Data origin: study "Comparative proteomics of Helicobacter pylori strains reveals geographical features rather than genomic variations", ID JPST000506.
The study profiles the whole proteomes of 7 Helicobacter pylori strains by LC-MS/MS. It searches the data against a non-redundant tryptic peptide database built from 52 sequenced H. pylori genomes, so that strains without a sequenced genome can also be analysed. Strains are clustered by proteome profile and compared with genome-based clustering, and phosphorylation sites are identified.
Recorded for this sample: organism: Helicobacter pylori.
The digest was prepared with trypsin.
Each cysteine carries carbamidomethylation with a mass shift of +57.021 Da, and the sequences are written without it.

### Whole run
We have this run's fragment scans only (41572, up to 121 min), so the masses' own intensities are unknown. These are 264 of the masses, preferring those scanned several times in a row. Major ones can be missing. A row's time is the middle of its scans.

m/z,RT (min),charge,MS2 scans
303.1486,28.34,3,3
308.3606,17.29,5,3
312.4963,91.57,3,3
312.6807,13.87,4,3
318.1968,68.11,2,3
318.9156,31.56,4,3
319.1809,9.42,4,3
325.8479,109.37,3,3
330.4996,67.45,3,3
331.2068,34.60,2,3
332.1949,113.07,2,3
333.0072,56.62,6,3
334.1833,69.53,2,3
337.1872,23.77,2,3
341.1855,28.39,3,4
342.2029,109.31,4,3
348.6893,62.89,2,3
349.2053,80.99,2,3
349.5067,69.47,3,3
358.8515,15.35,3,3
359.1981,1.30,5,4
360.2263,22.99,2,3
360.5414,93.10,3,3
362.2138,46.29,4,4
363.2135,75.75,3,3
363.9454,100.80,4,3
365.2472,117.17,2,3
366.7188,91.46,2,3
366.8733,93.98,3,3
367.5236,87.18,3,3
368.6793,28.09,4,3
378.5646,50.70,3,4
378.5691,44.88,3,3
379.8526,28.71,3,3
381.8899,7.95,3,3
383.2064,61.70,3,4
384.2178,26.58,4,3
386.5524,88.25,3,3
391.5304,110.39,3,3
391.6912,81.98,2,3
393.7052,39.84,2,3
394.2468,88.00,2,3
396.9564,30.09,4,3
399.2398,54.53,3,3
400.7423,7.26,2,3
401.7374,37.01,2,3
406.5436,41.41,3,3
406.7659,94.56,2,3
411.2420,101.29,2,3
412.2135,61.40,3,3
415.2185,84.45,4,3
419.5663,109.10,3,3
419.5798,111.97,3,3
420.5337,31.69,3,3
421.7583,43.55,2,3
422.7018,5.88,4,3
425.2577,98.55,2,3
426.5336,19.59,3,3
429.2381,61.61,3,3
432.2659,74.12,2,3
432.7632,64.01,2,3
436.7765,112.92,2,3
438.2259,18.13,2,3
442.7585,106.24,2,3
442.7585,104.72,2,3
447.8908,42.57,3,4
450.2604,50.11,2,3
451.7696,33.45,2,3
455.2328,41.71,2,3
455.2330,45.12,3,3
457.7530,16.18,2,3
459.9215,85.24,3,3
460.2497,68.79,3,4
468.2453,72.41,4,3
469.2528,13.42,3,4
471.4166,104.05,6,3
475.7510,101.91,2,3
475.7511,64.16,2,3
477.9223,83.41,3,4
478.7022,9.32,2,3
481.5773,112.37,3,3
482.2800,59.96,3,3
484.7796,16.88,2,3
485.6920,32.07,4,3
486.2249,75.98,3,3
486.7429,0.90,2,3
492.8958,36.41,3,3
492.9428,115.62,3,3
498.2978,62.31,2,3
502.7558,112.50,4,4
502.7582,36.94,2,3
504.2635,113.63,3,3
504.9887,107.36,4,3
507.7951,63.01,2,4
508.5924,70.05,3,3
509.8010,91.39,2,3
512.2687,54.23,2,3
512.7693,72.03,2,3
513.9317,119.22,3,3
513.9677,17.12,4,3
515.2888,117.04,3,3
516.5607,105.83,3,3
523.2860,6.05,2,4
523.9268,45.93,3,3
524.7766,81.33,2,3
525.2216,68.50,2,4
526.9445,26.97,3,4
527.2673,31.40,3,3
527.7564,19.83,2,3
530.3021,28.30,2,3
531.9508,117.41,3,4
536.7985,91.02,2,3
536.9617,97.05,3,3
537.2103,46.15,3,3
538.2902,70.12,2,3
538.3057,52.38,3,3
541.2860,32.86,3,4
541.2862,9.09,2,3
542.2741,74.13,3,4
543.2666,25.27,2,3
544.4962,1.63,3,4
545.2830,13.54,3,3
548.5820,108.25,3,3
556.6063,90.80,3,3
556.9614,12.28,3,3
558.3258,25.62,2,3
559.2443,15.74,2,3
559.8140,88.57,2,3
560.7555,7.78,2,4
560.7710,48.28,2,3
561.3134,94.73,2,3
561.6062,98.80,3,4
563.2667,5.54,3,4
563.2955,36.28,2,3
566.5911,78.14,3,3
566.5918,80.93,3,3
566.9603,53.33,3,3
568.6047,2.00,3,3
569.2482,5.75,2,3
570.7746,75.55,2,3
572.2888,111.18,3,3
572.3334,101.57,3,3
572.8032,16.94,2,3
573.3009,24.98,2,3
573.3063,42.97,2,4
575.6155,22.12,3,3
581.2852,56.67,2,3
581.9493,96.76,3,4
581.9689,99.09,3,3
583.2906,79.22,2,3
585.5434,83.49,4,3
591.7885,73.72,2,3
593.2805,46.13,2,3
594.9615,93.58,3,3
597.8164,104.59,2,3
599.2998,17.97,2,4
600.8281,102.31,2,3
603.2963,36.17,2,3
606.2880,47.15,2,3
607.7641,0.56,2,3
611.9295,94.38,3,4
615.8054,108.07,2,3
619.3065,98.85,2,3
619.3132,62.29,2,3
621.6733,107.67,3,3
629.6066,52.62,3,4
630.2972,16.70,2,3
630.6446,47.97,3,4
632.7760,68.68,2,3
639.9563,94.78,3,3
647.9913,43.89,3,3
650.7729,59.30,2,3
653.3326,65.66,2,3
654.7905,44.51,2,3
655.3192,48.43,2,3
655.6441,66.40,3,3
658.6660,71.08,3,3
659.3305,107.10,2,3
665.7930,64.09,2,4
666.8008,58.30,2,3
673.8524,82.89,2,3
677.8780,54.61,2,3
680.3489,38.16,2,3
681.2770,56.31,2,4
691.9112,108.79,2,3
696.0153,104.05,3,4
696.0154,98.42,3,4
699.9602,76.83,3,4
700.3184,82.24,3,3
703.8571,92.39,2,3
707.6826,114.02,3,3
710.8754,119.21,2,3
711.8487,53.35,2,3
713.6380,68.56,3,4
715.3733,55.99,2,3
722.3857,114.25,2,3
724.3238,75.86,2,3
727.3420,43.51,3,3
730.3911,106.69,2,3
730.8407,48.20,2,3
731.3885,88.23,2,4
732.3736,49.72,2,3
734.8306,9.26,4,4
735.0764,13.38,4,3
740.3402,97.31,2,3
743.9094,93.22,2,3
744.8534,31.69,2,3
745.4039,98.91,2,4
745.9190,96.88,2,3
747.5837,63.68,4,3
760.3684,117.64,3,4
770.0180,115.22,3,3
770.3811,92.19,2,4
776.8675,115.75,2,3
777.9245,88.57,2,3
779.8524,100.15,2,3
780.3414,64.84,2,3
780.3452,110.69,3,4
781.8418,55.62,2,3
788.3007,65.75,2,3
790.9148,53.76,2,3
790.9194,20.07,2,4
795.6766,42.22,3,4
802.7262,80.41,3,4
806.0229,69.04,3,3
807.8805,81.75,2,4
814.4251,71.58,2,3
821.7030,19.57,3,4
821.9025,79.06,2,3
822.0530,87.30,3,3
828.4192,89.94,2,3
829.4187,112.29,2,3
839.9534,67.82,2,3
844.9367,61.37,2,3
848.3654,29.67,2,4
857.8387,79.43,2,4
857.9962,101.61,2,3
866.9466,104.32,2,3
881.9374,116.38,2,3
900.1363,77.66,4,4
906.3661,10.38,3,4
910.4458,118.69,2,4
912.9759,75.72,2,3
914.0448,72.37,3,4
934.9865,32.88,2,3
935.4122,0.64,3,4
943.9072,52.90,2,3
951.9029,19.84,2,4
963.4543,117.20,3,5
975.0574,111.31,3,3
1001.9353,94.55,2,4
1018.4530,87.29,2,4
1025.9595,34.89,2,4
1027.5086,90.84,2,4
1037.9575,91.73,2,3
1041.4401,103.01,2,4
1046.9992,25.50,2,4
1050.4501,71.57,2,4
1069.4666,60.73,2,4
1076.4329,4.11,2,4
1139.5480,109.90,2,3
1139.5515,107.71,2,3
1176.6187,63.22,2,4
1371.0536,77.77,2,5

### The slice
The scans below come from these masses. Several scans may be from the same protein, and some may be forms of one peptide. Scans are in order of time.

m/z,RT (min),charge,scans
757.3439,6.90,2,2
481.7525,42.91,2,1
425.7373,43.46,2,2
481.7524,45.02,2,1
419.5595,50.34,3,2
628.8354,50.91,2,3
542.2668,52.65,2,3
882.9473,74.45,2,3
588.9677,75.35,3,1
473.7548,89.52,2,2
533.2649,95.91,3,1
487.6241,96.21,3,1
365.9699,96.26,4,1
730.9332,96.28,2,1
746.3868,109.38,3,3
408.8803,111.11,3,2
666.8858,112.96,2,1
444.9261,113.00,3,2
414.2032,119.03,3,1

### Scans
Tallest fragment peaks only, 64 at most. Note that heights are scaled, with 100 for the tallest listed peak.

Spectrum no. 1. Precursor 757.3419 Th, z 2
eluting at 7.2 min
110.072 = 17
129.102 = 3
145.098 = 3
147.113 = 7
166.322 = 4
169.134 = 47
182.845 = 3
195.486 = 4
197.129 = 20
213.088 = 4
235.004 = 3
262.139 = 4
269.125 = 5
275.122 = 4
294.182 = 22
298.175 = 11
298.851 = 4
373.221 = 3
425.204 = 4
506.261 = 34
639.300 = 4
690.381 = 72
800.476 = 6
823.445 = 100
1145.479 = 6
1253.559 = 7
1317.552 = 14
Fragment assignments:
169.134  a2
197.129  b2
1317.552  y12
298.175  b3
147.113  y1
1253.559  y12-CH4SO
1145.479  y10
262.139  y2
425.204  y3
129.102  y1-H2O
Peptide call: PVTASDSNGM[+15.9949]IYDK
How sure: very likely
Source protein: NADP-specific glutamate dehydrogenase (gdhA, Q9ZKD8)

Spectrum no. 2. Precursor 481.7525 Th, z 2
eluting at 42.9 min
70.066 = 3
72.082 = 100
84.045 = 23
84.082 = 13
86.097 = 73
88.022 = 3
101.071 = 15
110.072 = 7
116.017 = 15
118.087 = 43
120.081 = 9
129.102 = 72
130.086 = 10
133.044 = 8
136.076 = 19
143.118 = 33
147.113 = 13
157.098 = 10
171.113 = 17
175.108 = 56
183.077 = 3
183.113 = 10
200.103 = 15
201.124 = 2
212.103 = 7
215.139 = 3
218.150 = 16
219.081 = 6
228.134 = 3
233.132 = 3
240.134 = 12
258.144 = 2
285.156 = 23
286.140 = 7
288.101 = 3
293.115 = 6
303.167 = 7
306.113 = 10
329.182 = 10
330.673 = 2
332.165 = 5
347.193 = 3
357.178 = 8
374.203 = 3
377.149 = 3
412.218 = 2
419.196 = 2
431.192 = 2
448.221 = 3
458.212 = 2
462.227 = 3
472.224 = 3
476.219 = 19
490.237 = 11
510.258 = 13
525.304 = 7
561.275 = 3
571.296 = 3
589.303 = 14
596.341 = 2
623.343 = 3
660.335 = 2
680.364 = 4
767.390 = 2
Fragment assignments:
72.082  immonium V
86.097  immonium L/I
175.108  y2
118.087  y1
143.118  a2
84.045  immonium Q-NH3
285.156  y3-H2O
476.219  b5
171.113  b2
101.071  immonium Q
200.103  internal AQ
589.303  b6
240.134  b3-H2O
306.113  internal SAM[+15.9949]
329.182  b4
157.098  y2-H2O
357.178  y4-NH3
303.167  y3
286.140  y3-NH3
525.304  b6-CH4SO
219.081  internal AM[+15.9949]
332.165  internal AM[+15.9949]I
377.149  internal ASAM[+15.9949]
448.221  a5
571.296  b6-H2O
374.203  y4
288.101  internal SAM[+15.9949]-H2O
660.335  b7
412.218  b5-CH4SO
458.212  b5-H2O
258.144  b3
596.341  b7-CH4SO
419.196  internal SAM[+15.9949]I
Peptide call: VASAM[+15.9949]IAQGV
How sure: near certain
Source protein: NADP-specific glutamate dehydrogenase (gdhA, Q9ZKD8)

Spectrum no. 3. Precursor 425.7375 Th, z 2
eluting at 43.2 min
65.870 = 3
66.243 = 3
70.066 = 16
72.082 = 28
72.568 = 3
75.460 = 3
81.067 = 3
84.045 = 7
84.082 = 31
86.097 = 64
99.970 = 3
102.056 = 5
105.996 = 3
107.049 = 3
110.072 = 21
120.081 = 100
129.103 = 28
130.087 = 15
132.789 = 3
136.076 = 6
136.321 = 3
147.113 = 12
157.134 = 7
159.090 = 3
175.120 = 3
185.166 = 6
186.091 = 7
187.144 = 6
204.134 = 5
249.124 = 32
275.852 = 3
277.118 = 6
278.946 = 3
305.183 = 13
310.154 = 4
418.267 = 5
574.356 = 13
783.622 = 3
Fragment assignments:
120.081  immonium F
86.097  immonium L/I
249.124  a2
84.082  immonium K-NH3
129.103  y1-H2O
72.082  immonium V
130.087  y1-NH3
574.356  y6
305.183  y3
147.113  y1
84.045  immonium E-H2O
277.118  b2
418.267  y4
204.134  y2
102.056  immonium E
Peptide call: FEGVLTGK
How sure: near certain
Source protein: NADP-specific glutamate dehydrogenase (gdhA, Q9ZKD8)

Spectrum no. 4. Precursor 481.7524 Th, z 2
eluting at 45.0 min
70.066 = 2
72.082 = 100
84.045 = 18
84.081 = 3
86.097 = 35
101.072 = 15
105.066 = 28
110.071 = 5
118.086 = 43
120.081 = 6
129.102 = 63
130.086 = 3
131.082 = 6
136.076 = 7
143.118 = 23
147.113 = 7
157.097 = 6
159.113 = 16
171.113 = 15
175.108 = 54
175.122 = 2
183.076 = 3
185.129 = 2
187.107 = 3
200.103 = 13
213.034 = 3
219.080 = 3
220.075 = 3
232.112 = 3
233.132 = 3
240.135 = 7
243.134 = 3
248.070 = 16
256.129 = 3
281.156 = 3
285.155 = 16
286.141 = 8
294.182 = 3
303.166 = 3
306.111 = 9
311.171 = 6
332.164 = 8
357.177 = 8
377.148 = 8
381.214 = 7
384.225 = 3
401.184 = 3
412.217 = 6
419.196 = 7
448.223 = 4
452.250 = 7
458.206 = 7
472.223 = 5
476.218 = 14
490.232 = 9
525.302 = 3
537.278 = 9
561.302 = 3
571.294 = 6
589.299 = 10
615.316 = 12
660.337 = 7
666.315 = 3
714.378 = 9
The same precursor as scan 2, but 2 min later. The peaks in common include that scan's b2, b5, b6, b7, y1, y2 and y3.
Fragment assignments:
72.082  immonium V
175.108  y2
118.086  y1
86.097  immonium L/I
143.118  a2
84.045  immonium Q-NH3
285.155  y3-H2O
171.113  b2
101.072  immonium Q
476.218  b5
200.103  internal AQ
589.299  b6
306.111  internal SAM[+15.9949]
357.177  y4-NH3
286.141  y3-NH3
377.148  internal ASAM[+15.9949]
332.164  internal AM[+15.9949]I
240.135  b3-H2O
458.206  b5-H2O
419.196  internal SAM[+15.9949]I
660.337  b7
157.097  y2-H2O
412.217  b5-CH4SO
311.171  b4-H2O
571.294  b6-H2O
448.223  a5
561.302  a6
303.166  y3
219.080  internal AM[+15.9949]
525.302  b6-CH4SO
185.129  internal IA
Peptide call: VASAM[+15.9949]IAQGV
How sure: near certain
Source protein: NADP-specific glutamate dehydrogenase (gdhA, Q9ZKD8)

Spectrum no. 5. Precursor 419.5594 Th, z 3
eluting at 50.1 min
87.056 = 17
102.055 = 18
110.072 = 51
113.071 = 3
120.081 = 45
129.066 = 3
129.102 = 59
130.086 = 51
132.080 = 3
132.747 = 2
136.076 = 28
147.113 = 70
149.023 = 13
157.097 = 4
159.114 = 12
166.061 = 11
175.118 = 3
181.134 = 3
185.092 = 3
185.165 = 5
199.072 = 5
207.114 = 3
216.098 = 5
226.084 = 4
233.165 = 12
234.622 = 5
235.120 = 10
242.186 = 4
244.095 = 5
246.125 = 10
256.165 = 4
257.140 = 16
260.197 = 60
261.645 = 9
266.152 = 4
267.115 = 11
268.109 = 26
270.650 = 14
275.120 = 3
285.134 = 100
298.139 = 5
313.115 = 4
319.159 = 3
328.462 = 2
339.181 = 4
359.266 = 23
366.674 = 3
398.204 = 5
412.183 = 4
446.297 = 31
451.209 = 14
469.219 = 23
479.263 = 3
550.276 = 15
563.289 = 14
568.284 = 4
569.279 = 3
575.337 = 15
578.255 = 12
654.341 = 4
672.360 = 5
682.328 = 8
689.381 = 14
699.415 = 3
Fragment assignments:
285.134  b2
147.113  y1
260.197  y2
129.102  y1-H2O
110.072  immonium H
130.086  y1-NH3
120.081  immonium F
446.297  y4
469.219  b4
359.266  y3
102.055  immonium E
87.056  immonium N
257.140  a2
575.337  y5
550.276  b5-H2O
451.209  b4-H2O
689.381  y6
235.120  internal HP
682.328  b6
216.098  internal NE-CO
672.360  y6-NH3
244.095  internal NE
398.204  internal PSVN
568.284  b5
157.097  internal PS-CO
242.186  y2-H2O
226.084  internal NE-H2O
185.092  internal PS
Peptide call: FHPSVNESVIK
How sure: near certain
Source protein: NADP-specific glutamate dehydrogenase (gdhA, Q9ZKD8)

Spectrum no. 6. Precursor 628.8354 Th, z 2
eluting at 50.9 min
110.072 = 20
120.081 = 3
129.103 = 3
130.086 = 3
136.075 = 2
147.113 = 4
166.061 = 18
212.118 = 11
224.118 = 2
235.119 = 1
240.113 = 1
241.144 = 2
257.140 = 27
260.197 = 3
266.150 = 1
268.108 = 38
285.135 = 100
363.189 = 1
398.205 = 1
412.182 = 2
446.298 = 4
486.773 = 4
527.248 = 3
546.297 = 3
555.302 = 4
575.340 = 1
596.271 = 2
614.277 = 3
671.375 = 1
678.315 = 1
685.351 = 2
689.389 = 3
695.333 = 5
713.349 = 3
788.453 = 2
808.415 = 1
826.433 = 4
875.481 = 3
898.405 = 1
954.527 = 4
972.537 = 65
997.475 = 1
The same neutral mass as scan 5, in a different charge state. The peaks in common include that scan's b2, y1, y2, y4, y5 and y6.
Fragment assignments:
285.135  b2
972.537  y9
257.140  a2
110.072  immonium H
147.113  y1
486.773  y9^2
555.302  y10^2
446.298  y4
954.527  y9-H2O
130.086  y1-NH3
527.248  internal PSVNE
546.297  y10-H2O^2
120.081  immonium F
260.197  y2
689.389  y6
129.103  y1-H2O
875.481  y8
614.277  internal PSVNES
788.453  y7
398.205  internal PSVN
235.119  internal HP
997.475  b9
671.375  y6-H2O
898.405  b8
575.340  y5
Peptide call: FHPSVNESVIK
How sure: near certain
Source protein: NADP-specific glutamate dehydrogenase (gdhA, Q9ZKD8)

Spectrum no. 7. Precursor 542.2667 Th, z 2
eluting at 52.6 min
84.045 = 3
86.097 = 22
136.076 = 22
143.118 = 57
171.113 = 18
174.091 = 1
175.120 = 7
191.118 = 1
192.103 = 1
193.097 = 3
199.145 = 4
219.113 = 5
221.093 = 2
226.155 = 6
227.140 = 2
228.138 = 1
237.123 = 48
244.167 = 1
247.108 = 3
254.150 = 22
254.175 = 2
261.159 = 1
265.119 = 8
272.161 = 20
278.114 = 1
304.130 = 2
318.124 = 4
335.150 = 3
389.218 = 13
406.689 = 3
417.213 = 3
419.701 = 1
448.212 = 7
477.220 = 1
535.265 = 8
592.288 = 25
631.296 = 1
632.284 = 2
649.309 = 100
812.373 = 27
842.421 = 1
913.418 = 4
Fragment assignments:
649.309  y6
143.118  a2
237.123  internal TY-CO
812.373  y7
592.288  y5
136.076  immonium Y
86.097  immonium L/I
254.150  b3-H2O
272.161  b3
171.113  b2
265.119  internal TY
535.265  y4
175.120  y1
448.212  y8-H2O^2
318.124  y2-NH3
913.418  y8
193.097  internal YG-CO
335.150  y2
417.213  b4-H2O
247.108  internal TY-H2O
406.689  y7^2
221.093  internal YG
632.284  y6-NH3
244.167  a3
278.114  internal YGG
631.296  y6-H2O
Peptide call: GLTYGGSLCR
How sure: near certain
Source protein: NADP-specific glutamate dehydrogenase (gdhA, Q9ZKD8)

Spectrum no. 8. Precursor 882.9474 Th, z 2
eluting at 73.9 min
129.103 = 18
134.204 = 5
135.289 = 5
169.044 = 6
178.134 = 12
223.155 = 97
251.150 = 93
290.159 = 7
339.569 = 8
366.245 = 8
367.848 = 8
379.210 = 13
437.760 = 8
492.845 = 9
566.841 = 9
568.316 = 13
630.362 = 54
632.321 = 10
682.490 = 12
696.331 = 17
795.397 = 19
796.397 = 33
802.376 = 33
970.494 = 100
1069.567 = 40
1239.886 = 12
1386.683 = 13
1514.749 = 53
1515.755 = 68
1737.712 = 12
Fragment assignments:
970.494  y10
223.155  a2
251.150  b2
1515.755  y16 13C
630.362  y6
1514.749  y16
1069.567  y11
795.397  b8
696.331  b7
1386.683  y14
379.210  b4
290.159  b3-H2O
Peptide call: HIGATTDVPAGDIGVGER
How sure: very likely
Source protein: NADP-specific glutamate dehydrogenase (gdhA, Q9ZKD8)

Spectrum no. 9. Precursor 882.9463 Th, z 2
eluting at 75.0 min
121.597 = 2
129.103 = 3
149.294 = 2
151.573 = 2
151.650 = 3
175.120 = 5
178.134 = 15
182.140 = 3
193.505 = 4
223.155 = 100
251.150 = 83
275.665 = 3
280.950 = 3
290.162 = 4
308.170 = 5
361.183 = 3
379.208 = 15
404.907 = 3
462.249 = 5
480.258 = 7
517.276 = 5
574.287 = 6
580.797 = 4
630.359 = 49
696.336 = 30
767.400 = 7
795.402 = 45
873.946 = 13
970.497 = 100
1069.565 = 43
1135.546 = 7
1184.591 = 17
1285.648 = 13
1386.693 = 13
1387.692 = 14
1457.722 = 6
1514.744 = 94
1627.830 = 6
Same precursor as scan 8. The peaks in common include scan 8's b4, b7, b8, y6, y10, y11, y14 and y16.
Fragment assignments:
223.155  a2
970.497  y10
1514.744  y16
251.150  b2
630.359  y6
795.402  b8
1069.565  y11
696.336  b7
1184.591  y12
379.208  b4
1387.692  y14 13C
1285.648  y13
873.946  p-H2O^2
1386.693  y14
480.258  b5
1135.546  b12
1457.722  y15
1627.830  y17
308.170  b3
517.276  y5
462.249  b5-H2O
175.120  y1
290.162  b3-H2O
361.183  y3
Peptide call: HIGATTDVPAGDIGVGER
How sure: near certain
Source protein: NADP-specific glutamate dehydrogenase (gdhA, Q9ZKD8)

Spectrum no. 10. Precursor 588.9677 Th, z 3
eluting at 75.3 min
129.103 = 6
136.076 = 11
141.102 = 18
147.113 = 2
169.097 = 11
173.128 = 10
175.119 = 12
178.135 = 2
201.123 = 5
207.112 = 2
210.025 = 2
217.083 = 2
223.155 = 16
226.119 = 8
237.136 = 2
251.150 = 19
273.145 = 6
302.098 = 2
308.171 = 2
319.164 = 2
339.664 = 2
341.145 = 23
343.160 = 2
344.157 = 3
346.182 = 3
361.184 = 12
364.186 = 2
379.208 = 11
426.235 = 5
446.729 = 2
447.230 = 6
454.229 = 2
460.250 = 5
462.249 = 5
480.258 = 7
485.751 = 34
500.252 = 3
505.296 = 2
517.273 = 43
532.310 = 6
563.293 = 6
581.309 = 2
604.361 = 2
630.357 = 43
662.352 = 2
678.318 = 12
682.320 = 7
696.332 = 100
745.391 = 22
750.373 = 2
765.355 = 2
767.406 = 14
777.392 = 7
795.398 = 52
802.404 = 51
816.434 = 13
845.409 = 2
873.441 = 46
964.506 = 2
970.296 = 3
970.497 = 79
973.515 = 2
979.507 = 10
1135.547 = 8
Same neutral mass as scan 8, in a different charge state. Shared peaks include scan 8's b2, b4, b7, b8, y6 and y10.
Fragment assignments:
696.332  b7
970.497  y10
795.398  b8
802.404  y8
873.441  y9
517.273  y5
630.357  y6
485.751  y10^2
341.145  internal PAGD
745.391  y7
251.150  b2
141.102  internal PA-CO
223.155  a2
767.406  a8
175.119  y1
678.318  b7-H2O
361.184  y3
379.208  b4
169.097  internal PA
1135.547  b12
226.119  internal PAG
480.258  b5
777.392  b8-H2O
563.293  b6-H2O
462.249  b5-H2O
460.250  y4
344.157  y3-NH3
500.252  y5-NH3
339.664  b7-H2O^2
581.309  b6
454.229  internal PAGDI
217.083  internal TD
446.729  b9^2
364.186  y7-H2O^2
343.160  internal GDIG
308.171  b3
Peptide call: HIGATTDVPAGDIGVGER
How sure: near certain
Source protein: NADP-specific glutamate dehydrogenase (gdhA, Q9ZKD8)

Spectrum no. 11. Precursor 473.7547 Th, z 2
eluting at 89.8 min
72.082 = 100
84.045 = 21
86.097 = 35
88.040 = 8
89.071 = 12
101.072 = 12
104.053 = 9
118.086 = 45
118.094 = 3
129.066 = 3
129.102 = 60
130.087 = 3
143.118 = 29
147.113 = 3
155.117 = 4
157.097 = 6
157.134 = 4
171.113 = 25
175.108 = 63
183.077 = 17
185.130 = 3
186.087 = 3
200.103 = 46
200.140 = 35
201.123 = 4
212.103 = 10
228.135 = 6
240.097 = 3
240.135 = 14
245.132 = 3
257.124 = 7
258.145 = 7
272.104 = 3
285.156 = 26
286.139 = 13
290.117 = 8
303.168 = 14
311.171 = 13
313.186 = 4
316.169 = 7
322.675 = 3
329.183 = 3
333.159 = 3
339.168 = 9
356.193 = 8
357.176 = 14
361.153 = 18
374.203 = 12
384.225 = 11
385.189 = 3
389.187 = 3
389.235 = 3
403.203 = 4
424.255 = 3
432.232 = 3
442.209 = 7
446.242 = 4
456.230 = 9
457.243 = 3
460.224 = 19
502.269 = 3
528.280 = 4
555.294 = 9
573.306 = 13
Relative to scan 4, the neutral mass is about 16.00 Da lighter. Recurring here: scan 4's b2, y1, y2 and y3. Shifted by that mass: scan 4's b5 to 460.224, b6 to 573.306.
Fragment assignments:
72.082  immonium V
175.108  y2
200.103  internal AQ
118.086  y1
86.097  immonium L/I
143.118  a2
285.156  y3-H2O
171.113  b2
84.045  immonium Q-NH3
460.224  b5
361.153  internal ASAM
357.176  y4-NH3
240.135  b3-H2O
303.168  y3
311.171  b4-H2O
286.139  y3-NH3
573.306  b6
101.072  immonium Q
374.203  y4
555.294  b6-H2O
104.053  immonium M
356.193  y4-H2O
290.117  internal SAM
258.145  b3
442.209  b5-H2O
316.169  internal AMI
257.124  internal AQG
157.097  y2-H2O
403.203  internal SAMI
313.186  internal IAQ
157.134  internal IA-CO
329.183  b4
185.130  internal IA
186.087  internal QG
272.104  internal SAM-H2O
245.132  internal MI
432.232  a5
Peptide call: VASAMIAQGV
How sure: near certain
Source protein: NADP-specific glutamate dehydrogenase (gdhA, Q9ZKD8)

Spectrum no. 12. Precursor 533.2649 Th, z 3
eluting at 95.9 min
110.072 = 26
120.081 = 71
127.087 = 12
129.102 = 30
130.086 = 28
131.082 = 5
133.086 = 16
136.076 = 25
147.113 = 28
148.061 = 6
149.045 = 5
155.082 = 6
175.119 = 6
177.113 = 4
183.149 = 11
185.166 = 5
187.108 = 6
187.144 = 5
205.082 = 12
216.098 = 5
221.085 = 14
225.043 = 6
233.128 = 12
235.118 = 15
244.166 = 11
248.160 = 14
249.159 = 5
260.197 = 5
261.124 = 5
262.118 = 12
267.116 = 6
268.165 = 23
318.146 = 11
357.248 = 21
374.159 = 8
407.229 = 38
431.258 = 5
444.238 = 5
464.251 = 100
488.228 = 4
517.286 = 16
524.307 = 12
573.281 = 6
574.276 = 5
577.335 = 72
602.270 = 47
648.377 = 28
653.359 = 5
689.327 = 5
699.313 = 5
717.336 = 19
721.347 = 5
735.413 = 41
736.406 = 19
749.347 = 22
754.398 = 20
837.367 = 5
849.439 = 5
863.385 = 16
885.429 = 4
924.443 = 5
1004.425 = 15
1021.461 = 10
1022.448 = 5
Fragment assignments:
464.251  y4
577.335  y5
120.081  immonium F
602.270  b5
735.413  y7
407.229  y3
129.102  y1-H2O
147.113  y1
130.086  y1-NH3
648.377  y6
136.076  immonium Y
268.165  internal IGP
749.347  b6
717.336  b13-H2O^2
863.385  b7
1004.425  b9-NH3
127.087  internal GP-CO
233.128  internal PY-CO
262.118  internal FN
318.146  internal GPY
1021.461  b9
374.159  b3
155.082  internal GP
574.276  a5
721.347  a6
849.439  y8
261.124  internal PY
Peptide call: GCRVEFNSAIGPYK
How sure: near certain
Source protein: NADP-specific glutamate dehydrogenase (gdhA, Q9ZKD8)

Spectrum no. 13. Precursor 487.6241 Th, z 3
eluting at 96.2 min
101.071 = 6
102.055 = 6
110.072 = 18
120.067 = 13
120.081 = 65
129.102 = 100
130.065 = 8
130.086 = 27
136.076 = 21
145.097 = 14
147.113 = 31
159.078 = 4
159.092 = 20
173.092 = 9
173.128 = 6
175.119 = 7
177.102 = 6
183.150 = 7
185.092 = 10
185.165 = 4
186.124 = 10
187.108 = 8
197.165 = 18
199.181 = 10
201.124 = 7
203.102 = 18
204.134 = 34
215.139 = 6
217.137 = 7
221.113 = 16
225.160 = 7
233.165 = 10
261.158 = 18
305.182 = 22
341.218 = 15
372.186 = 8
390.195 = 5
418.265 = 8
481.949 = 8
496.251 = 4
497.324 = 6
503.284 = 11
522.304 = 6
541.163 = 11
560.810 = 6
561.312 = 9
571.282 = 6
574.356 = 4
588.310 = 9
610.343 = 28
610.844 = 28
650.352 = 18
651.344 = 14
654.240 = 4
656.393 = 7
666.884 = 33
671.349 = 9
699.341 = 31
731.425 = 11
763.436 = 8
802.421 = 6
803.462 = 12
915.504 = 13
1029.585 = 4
Relative to scan 3, this peptide measures about 610.39 Da heavier. Recurring here: that scan's y1, y2, y3, y4 and y6.
Fragment assignments:
129.102  y1-H2O
120.081  immonium F
204.134  y2
666.884  y12^2
147.113  y1
610.844  y11^2 13C
610.343  y11^2
130.086  y1-NH3
305.182  y3
186.124  y2-H2O
418.265  y4
187.108  y2-NH3
481.949  p-NH3^3
201.124  y4-NH3^2
225.160  b2-NH3
102.055  immonium E
560.810  y10^2
522.304  b9^2
574.356  y6
Peptide call: KLVNRFEGVLTGK
How sure: near certain
Source protein: NADP-specific glutamate dehydrogenase (gdhA, Q9ZKD8)

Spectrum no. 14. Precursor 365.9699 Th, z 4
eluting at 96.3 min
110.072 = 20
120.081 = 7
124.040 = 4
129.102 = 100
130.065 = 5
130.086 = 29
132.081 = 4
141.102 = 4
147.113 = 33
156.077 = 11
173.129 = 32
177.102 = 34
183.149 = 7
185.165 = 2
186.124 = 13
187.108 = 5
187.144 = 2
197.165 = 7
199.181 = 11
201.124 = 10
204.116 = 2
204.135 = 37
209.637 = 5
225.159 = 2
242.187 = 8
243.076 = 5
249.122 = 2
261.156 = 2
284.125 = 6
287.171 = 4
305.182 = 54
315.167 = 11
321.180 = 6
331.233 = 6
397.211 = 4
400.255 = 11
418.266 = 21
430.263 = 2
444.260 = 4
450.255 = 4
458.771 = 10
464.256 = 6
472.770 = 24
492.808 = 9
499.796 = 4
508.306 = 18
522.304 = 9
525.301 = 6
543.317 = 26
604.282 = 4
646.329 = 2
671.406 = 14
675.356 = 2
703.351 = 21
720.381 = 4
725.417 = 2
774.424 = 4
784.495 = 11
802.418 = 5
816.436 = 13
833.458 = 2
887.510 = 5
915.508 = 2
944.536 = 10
Same neutral mass as scan 13, at another charge and at about the same time. Shared peaks include that scan's b9^2, y1, y2, y3 and y4.
Fragment assignments:
129.102  y1-H2O
305.182  y3
204.135  y2
147.113  y1
130.086  y1-NH3
472.770  b8^2
418.266  y4
186.124  y2-H2O
400.255  y4-H2O
201.124  y4-NH3^2
944.536  b8
522.304  b9^2
242.187  b2
120.081  immonium F
464.256  b8-NH3^2
187.108  y2-NH3
887.510  b7
209.637  y4^2
444.260  b7^2
287.171  y3-H2O
225.159  b2-NH3
Peptide call: KLVNRFEGVLTGK
How sure: near certain
Source protein: NADP-specific glutamate dehydrogenase (gdhA, Q9ZKD8)

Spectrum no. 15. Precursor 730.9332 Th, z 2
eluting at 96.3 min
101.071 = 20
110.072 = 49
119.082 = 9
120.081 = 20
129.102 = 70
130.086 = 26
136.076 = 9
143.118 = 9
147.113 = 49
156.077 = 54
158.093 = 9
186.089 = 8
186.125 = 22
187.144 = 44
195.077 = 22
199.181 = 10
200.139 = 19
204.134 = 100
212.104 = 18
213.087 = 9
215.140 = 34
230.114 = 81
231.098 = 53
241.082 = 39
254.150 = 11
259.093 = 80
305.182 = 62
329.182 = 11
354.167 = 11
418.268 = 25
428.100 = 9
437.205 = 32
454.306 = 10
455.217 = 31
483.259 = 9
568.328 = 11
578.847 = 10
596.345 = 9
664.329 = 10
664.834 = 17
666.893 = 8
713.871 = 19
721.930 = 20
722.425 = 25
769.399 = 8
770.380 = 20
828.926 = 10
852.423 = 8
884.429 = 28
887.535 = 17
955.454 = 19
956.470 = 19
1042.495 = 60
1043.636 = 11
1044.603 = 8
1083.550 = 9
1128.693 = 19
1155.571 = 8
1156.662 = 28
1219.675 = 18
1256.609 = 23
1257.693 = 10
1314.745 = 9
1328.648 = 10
The same neutral mass as scan 14, in a different charge state and at about the same time. The peaks in common include scan 14's y1, y2, y3 and y4.
Fragment assignments:
204.134  y2
129.102  y1-H2O
305.182  y3
147.113  y1
1156.662  b10
130.086  y1-NH3
418.268  y4
722.425  p-NH3^2
186.125  y2-H2O
120.081  immonium F
721.930  p-H2O^2
1128.693  a10
1219.675  y11
578.847  b10^2
1314.745  b12
666.893  y12^2
Peptide call: KLVNRFEGVLTGK
How sure: near certain
Source protein: NADP-specific glutamate dehydrogenase (gdhA, Q9ZKD8)

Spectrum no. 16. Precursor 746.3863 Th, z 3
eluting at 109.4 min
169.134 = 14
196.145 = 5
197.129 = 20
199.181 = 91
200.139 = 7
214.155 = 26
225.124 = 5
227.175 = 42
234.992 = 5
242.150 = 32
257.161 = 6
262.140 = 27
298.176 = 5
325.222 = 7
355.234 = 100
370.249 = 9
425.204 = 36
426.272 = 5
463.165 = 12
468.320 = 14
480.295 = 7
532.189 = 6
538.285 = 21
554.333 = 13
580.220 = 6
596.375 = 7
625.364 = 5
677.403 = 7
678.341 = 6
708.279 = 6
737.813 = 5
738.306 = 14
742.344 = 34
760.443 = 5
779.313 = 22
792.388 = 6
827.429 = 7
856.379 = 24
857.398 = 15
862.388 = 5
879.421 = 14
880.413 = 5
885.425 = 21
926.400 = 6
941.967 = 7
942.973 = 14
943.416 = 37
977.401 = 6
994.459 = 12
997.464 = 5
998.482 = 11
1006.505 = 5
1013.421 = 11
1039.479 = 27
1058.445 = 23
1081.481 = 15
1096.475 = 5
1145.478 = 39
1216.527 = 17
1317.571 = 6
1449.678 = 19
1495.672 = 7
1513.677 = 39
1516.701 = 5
Relative to scan 1, the neutral mass is about 723.47 Da heavier. The peaks in common include scan 1's y2, y3, y10 and y12.
Fragment assignments:
355.234  b3
199.181  a2
227.175  b2
1513.677  y14
1145.478  y10
943.416  y8
425.204  y3
742.344  y6
242.150  internal LQ
262.140  y2
214.155  internal LQ-CO
856.379  y7
1058.445  y9
538.285  y4
885.425  y17^2
197.129  internal PV
1449.678  y14-CH4SO
1216.527  y11
1081.481  y10-CH4SO
169.134  internal PV-CO
468.320  b4
879.421  y8-CH4SO
325.222  internal KPV
596.375  b6
941.967  y18^2
1495.672  y14-H2O
200.139  internal AK
926.400  y8-NH3
257.161  internal GAK
1317.571  y12
678.341  y6-CH4SO
792.388  y7-CH4SO
298.176  internal PVT
426.272  internal KPVT
Peptide call: LLQIGAKPVTASDSNGM[+15.9949]IYDK
How sure: near certain
Source protein: NADP-specific glutamate dehydrogenase (gdhA, Q9ZKD8)

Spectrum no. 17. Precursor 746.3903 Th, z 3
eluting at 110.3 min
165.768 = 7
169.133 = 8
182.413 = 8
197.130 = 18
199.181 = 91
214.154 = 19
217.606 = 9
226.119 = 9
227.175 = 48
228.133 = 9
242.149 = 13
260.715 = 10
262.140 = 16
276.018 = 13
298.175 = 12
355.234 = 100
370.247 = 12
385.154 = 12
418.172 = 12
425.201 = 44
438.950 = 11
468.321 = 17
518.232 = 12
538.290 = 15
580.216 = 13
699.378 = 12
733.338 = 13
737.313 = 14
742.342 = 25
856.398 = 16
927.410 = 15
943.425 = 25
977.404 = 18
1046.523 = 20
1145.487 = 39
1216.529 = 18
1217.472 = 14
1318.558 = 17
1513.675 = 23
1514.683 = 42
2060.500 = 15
Same precursor as scan 16. The peaks in common include scan 16's y3, y4, y6, y7, y8, y10, y11 and y14.
Fragment assignments:
355.234  b3
199.181  a2
227.175  b2
425.201  y3
1145.487  y10
943.425  y8
742.342  y6
1513.675  y14
214.154  internal LQ-CO
197.130  internal PV
1216.529  y11
468.321  b4
856.398  y7
262.140  y2
538.290  y4
242.149  internal LQ
370.247  internal IGAK
298.175  internal PVT
169.133  internal PV-CO
Peptide call: LLQIGAKPVTASDSNGM[+15.9949]IYDK
How sure: near certain
Source protein: NADP-specific glutamate dehydrogenase (gdhA, Q9ZKD8)

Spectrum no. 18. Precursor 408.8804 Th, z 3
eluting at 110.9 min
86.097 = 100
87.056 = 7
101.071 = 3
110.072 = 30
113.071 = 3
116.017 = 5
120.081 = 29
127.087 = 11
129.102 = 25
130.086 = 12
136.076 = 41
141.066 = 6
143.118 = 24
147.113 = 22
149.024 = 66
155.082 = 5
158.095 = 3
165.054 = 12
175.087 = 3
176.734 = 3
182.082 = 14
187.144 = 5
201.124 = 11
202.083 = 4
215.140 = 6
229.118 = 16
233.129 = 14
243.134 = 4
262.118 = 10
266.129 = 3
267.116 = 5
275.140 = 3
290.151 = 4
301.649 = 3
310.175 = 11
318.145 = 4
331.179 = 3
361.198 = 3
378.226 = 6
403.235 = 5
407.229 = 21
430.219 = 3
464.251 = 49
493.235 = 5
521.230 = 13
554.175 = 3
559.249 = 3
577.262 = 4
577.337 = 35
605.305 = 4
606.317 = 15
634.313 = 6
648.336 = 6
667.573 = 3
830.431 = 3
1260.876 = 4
Compared with scan 12, the neutral mass is about 373.15 Da lighter. The peaks in common include scan 12's y1, y3, y4 and y5. Shifted by that mass: that scan's b5 to 229.118 (b2 here).
Fragment assignments:
86.097  immonium L/I
464.251  y4
136.076  immonium Y
577.337  y5
120.081  immonium F
129.102  y1-H2O
147.113  y1
407.229  y3
229.118  b2
130.086  y1-NH3
127.087  internal GP-CO
201.124  a2
310.175  y2
262.118  internal FN
87.056  immonium N
155.082  internal GP
202.083  internal NS
318.145  internal GPY
577.262  b5
559.249  b5-H2O
Peptide call: VEFNSAIGPYK
How sure: near certain
Source protein: NADP-specific glutamate dehydrogenase (gdhA, Q9ZKD8)

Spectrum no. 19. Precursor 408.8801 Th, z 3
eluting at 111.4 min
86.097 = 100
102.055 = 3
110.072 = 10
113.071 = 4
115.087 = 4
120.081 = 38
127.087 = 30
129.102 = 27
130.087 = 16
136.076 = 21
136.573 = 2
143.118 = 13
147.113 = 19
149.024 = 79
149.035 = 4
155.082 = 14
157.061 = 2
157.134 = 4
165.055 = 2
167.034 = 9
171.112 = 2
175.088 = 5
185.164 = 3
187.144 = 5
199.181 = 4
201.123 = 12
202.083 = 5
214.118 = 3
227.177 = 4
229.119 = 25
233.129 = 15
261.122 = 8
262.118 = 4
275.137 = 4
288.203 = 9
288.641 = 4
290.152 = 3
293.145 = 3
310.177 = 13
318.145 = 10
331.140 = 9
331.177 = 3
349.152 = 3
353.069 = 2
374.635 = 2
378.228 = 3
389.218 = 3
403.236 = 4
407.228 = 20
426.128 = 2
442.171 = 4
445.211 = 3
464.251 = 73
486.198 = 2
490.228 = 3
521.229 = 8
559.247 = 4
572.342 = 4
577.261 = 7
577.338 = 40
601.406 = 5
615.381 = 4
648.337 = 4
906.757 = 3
The same precursor as scan 18. The peaks in common include scan 18's b2, b5, y1, y2, y3, y4 and y5.
Fragment assignments:
86.097  immonium L/I
464.251  y4
577.338  y5
120.081  immonium F
127.087  internal GP-CO
129.102  y1-H2O
229.119  b2
136.076  immonium Y
407.228  y3
147.113  y1
130.087  y1-NH3
233.129  internal PY-CO
155.082  internal GP
143.118  internal IG-CO
310.177  y2
201.123  a2
318.145  internal GPY
331.140  internal FNS-H2O
261.122  internal PY
577.261  b5
202.083  internal NS
262.118  internal FN
559.247  b5-H2O
490.228  b4
349.152  internal FNS
102.055  immonium E
389.218  y3-H2O
293.145  y2-NH3
171.112  internal IG
Peptide call: VEFNSAIGPYK
How sure: near certain
Source protein: NADP-specific glutamate dehydrogenase (gdhA, Q9ZKD8)

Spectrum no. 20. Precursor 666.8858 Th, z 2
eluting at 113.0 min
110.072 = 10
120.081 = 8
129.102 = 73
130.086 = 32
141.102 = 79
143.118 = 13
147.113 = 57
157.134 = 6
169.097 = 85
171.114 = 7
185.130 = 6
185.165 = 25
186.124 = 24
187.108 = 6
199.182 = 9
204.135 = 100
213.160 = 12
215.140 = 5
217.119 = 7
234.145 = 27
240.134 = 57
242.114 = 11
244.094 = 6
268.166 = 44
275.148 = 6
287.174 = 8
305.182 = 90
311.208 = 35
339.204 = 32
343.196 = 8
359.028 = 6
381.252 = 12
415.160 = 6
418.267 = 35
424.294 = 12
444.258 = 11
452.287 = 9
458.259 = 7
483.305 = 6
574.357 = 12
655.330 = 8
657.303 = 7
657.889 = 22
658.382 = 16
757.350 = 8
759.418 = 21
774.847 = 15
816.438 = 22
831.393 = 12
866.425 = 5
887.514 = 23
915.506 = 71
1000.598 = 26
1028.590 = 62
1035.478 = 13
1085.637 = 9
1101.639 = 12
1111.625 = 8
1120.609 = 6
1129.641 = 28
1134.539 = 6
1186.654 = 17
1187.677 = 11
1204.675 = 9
Against scan 13, the neutral mass is about 128.09 Da lighter. Shared peaks include scan 13's y1, y2, y3, y4 and y6. Moved by the same mass, divided by the ion's charge: scan 13's b9^2 to 458.259 (b8^2 here).
Fragment assignments:
204.135  y2
305.182  y3
129.102  y1-H2O
915.506  b8
1028.590  b9
147.113  y1
418.267  y4
130.086  y1-NH3
1129.641  b10
1000.598  a9
185.165  a2
186.124  y2-H2O
887.514  a8
816.438  b7
759.418  b6
1186.654  b11
213.160  b2
574.357  y6
1101.639  a10
287.174  y3-H2O
1111.625  b10-H2O
343.196  y7-H2O^2
120.081  immonium F
458.259  b8^2
187.108  y2-NH3
483.305  b4
1120.609  y10
215.140  internal LT
Peptide call: LVNRFEGVLTGK
How sure: near certain
Source protein: NADP-specific glutamate dehydrogenase (gdhA, Q9ZKD8)

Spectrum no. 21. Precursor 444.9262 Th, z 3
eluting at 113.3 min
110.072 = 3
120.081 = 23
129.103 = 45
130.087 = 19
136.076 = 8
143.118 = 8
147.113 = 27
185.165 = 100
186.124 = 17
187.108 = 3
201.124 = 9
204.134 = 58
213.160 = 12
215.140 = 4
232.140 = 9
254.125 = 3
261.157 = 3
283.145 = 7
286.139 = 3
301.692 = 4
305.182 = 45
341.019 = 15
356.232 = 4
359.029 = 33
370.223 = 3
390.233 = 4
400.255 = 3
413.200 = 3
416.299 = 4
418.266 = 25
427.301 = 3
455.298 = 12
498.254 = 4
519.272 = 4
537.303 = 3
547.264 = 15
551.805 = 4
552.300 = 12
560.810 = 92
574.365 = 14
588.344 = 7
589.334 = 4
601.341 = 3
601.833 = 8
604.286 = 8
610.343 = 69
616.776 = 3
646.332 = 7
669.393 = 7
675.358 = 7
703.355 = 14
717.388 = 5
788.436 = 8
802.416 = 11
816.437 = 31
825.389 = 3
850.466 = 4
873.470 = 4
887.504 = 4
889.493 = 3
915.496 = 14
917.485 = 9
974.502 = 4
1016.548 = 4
Same neutral mass as scan 20, in a different charge state and at about the same time. Shared peaks include that scan's b2, b7, y1, y2, y3 and y4.
Fragment assignments:
185.165  a2
560.810  y10^2
610.343  y11^2
204.134  y2
305.182  y3
129.103  y1-H2O
816.437  b7
147.113  y1
418.266  y4
120.081  immonium F
130.087  y1-NH3
186.124  y2-H2O
547.264  internal NRFE
213.160  b2
552.300  y10-NH3^2
201.124  y4-NH3^2
601.833  y11-NH3^2
788.436  a7
551.805  y10-H2O^2
215.140  internal LT
850.466  y8
187.108  y2-NH3
400.255  y4-H2O
286.139  internal EGV
601.341  y11-H2O^2
Peptide call: LVNRFEGVLTGK
How sure: near certain
Source protein: NADP-specific glutamate dehydrogenase (gdhA, Q9ZKD8)

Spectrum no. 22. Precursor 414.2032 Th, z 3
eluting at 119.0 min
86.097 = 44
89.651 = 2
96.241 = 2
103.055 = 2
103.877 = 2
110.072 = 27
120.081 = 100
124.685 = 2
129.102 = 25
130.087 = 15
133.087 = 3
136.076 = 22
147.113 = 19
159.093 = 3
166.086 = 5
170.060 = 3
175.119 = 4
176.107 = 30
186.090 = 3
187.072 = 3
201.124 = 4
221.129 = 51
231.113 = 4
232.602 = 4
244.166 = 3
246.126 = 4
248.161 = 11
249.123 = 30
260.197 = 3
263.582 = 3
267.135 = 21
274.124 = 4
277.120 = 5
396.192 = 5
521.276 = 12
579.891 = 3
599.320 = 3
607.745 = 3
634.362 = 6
Fragment assignments: -
Peptide call: none found

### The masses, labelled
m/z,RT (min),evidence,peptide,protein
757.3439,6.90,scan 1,PVTASDSNGM[+15.9949]IYDK,gdhA
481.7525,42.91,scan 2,VASAM[+15.9949]IAQGV,gdhA
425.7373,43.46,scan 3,FEGVLTGK,gdhA
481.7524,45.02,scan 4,VASAM[+15.9949]IAQGV,gdhA
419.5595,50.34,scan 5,FHPSVNESVIK,gdhA
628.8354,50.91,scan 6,FHPSVNESVIK,gdhA
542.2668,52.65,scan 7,GLTYGGSLCR,gdhA
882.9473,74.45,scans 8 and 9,HIGATTDVPAGDIGVGER,gdhA
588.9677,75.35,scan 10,HIGATTDVPAGDIGVGER,gdhA
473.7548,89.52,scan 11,VASAMIAQGV,gdhA
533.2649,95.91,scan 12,GCRVEFNSAIGPYK,gdhA
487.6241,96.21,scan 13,KLVNRFEGVLTGK,gdhA
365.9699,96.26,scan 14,KLVNRFEGVLTGK,gdhA
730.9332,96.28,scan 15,KLVNRFEGVLTGK,gdhA
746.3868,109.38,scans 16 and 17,LLQIGAKPVTASDSNGM[+15.9949]IYDK,gdhA
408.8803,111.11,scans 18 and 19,VEFNSAIGPYK,gdhA
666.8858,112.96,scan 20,LVNRFEGVLTGK,gdhA
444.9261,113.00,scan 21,LVNRFEGVLTGK,gdhA
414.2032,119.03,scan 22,not assigned,-

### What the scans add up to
- Scans 1, 2, 3, 4, 5, 6, 7, 8, 9, 10, 11, 12, 13, 14, 15, 16, 17, 18, 19, 20 and 21: 11 peptides of NADP-specific glutamate dehydrogenase (gdhA, Q9ZKD8). These scans cover residues 75-88, 93-103, 153-170, 181-203, 247-267 and 439-448 of its 448 residues.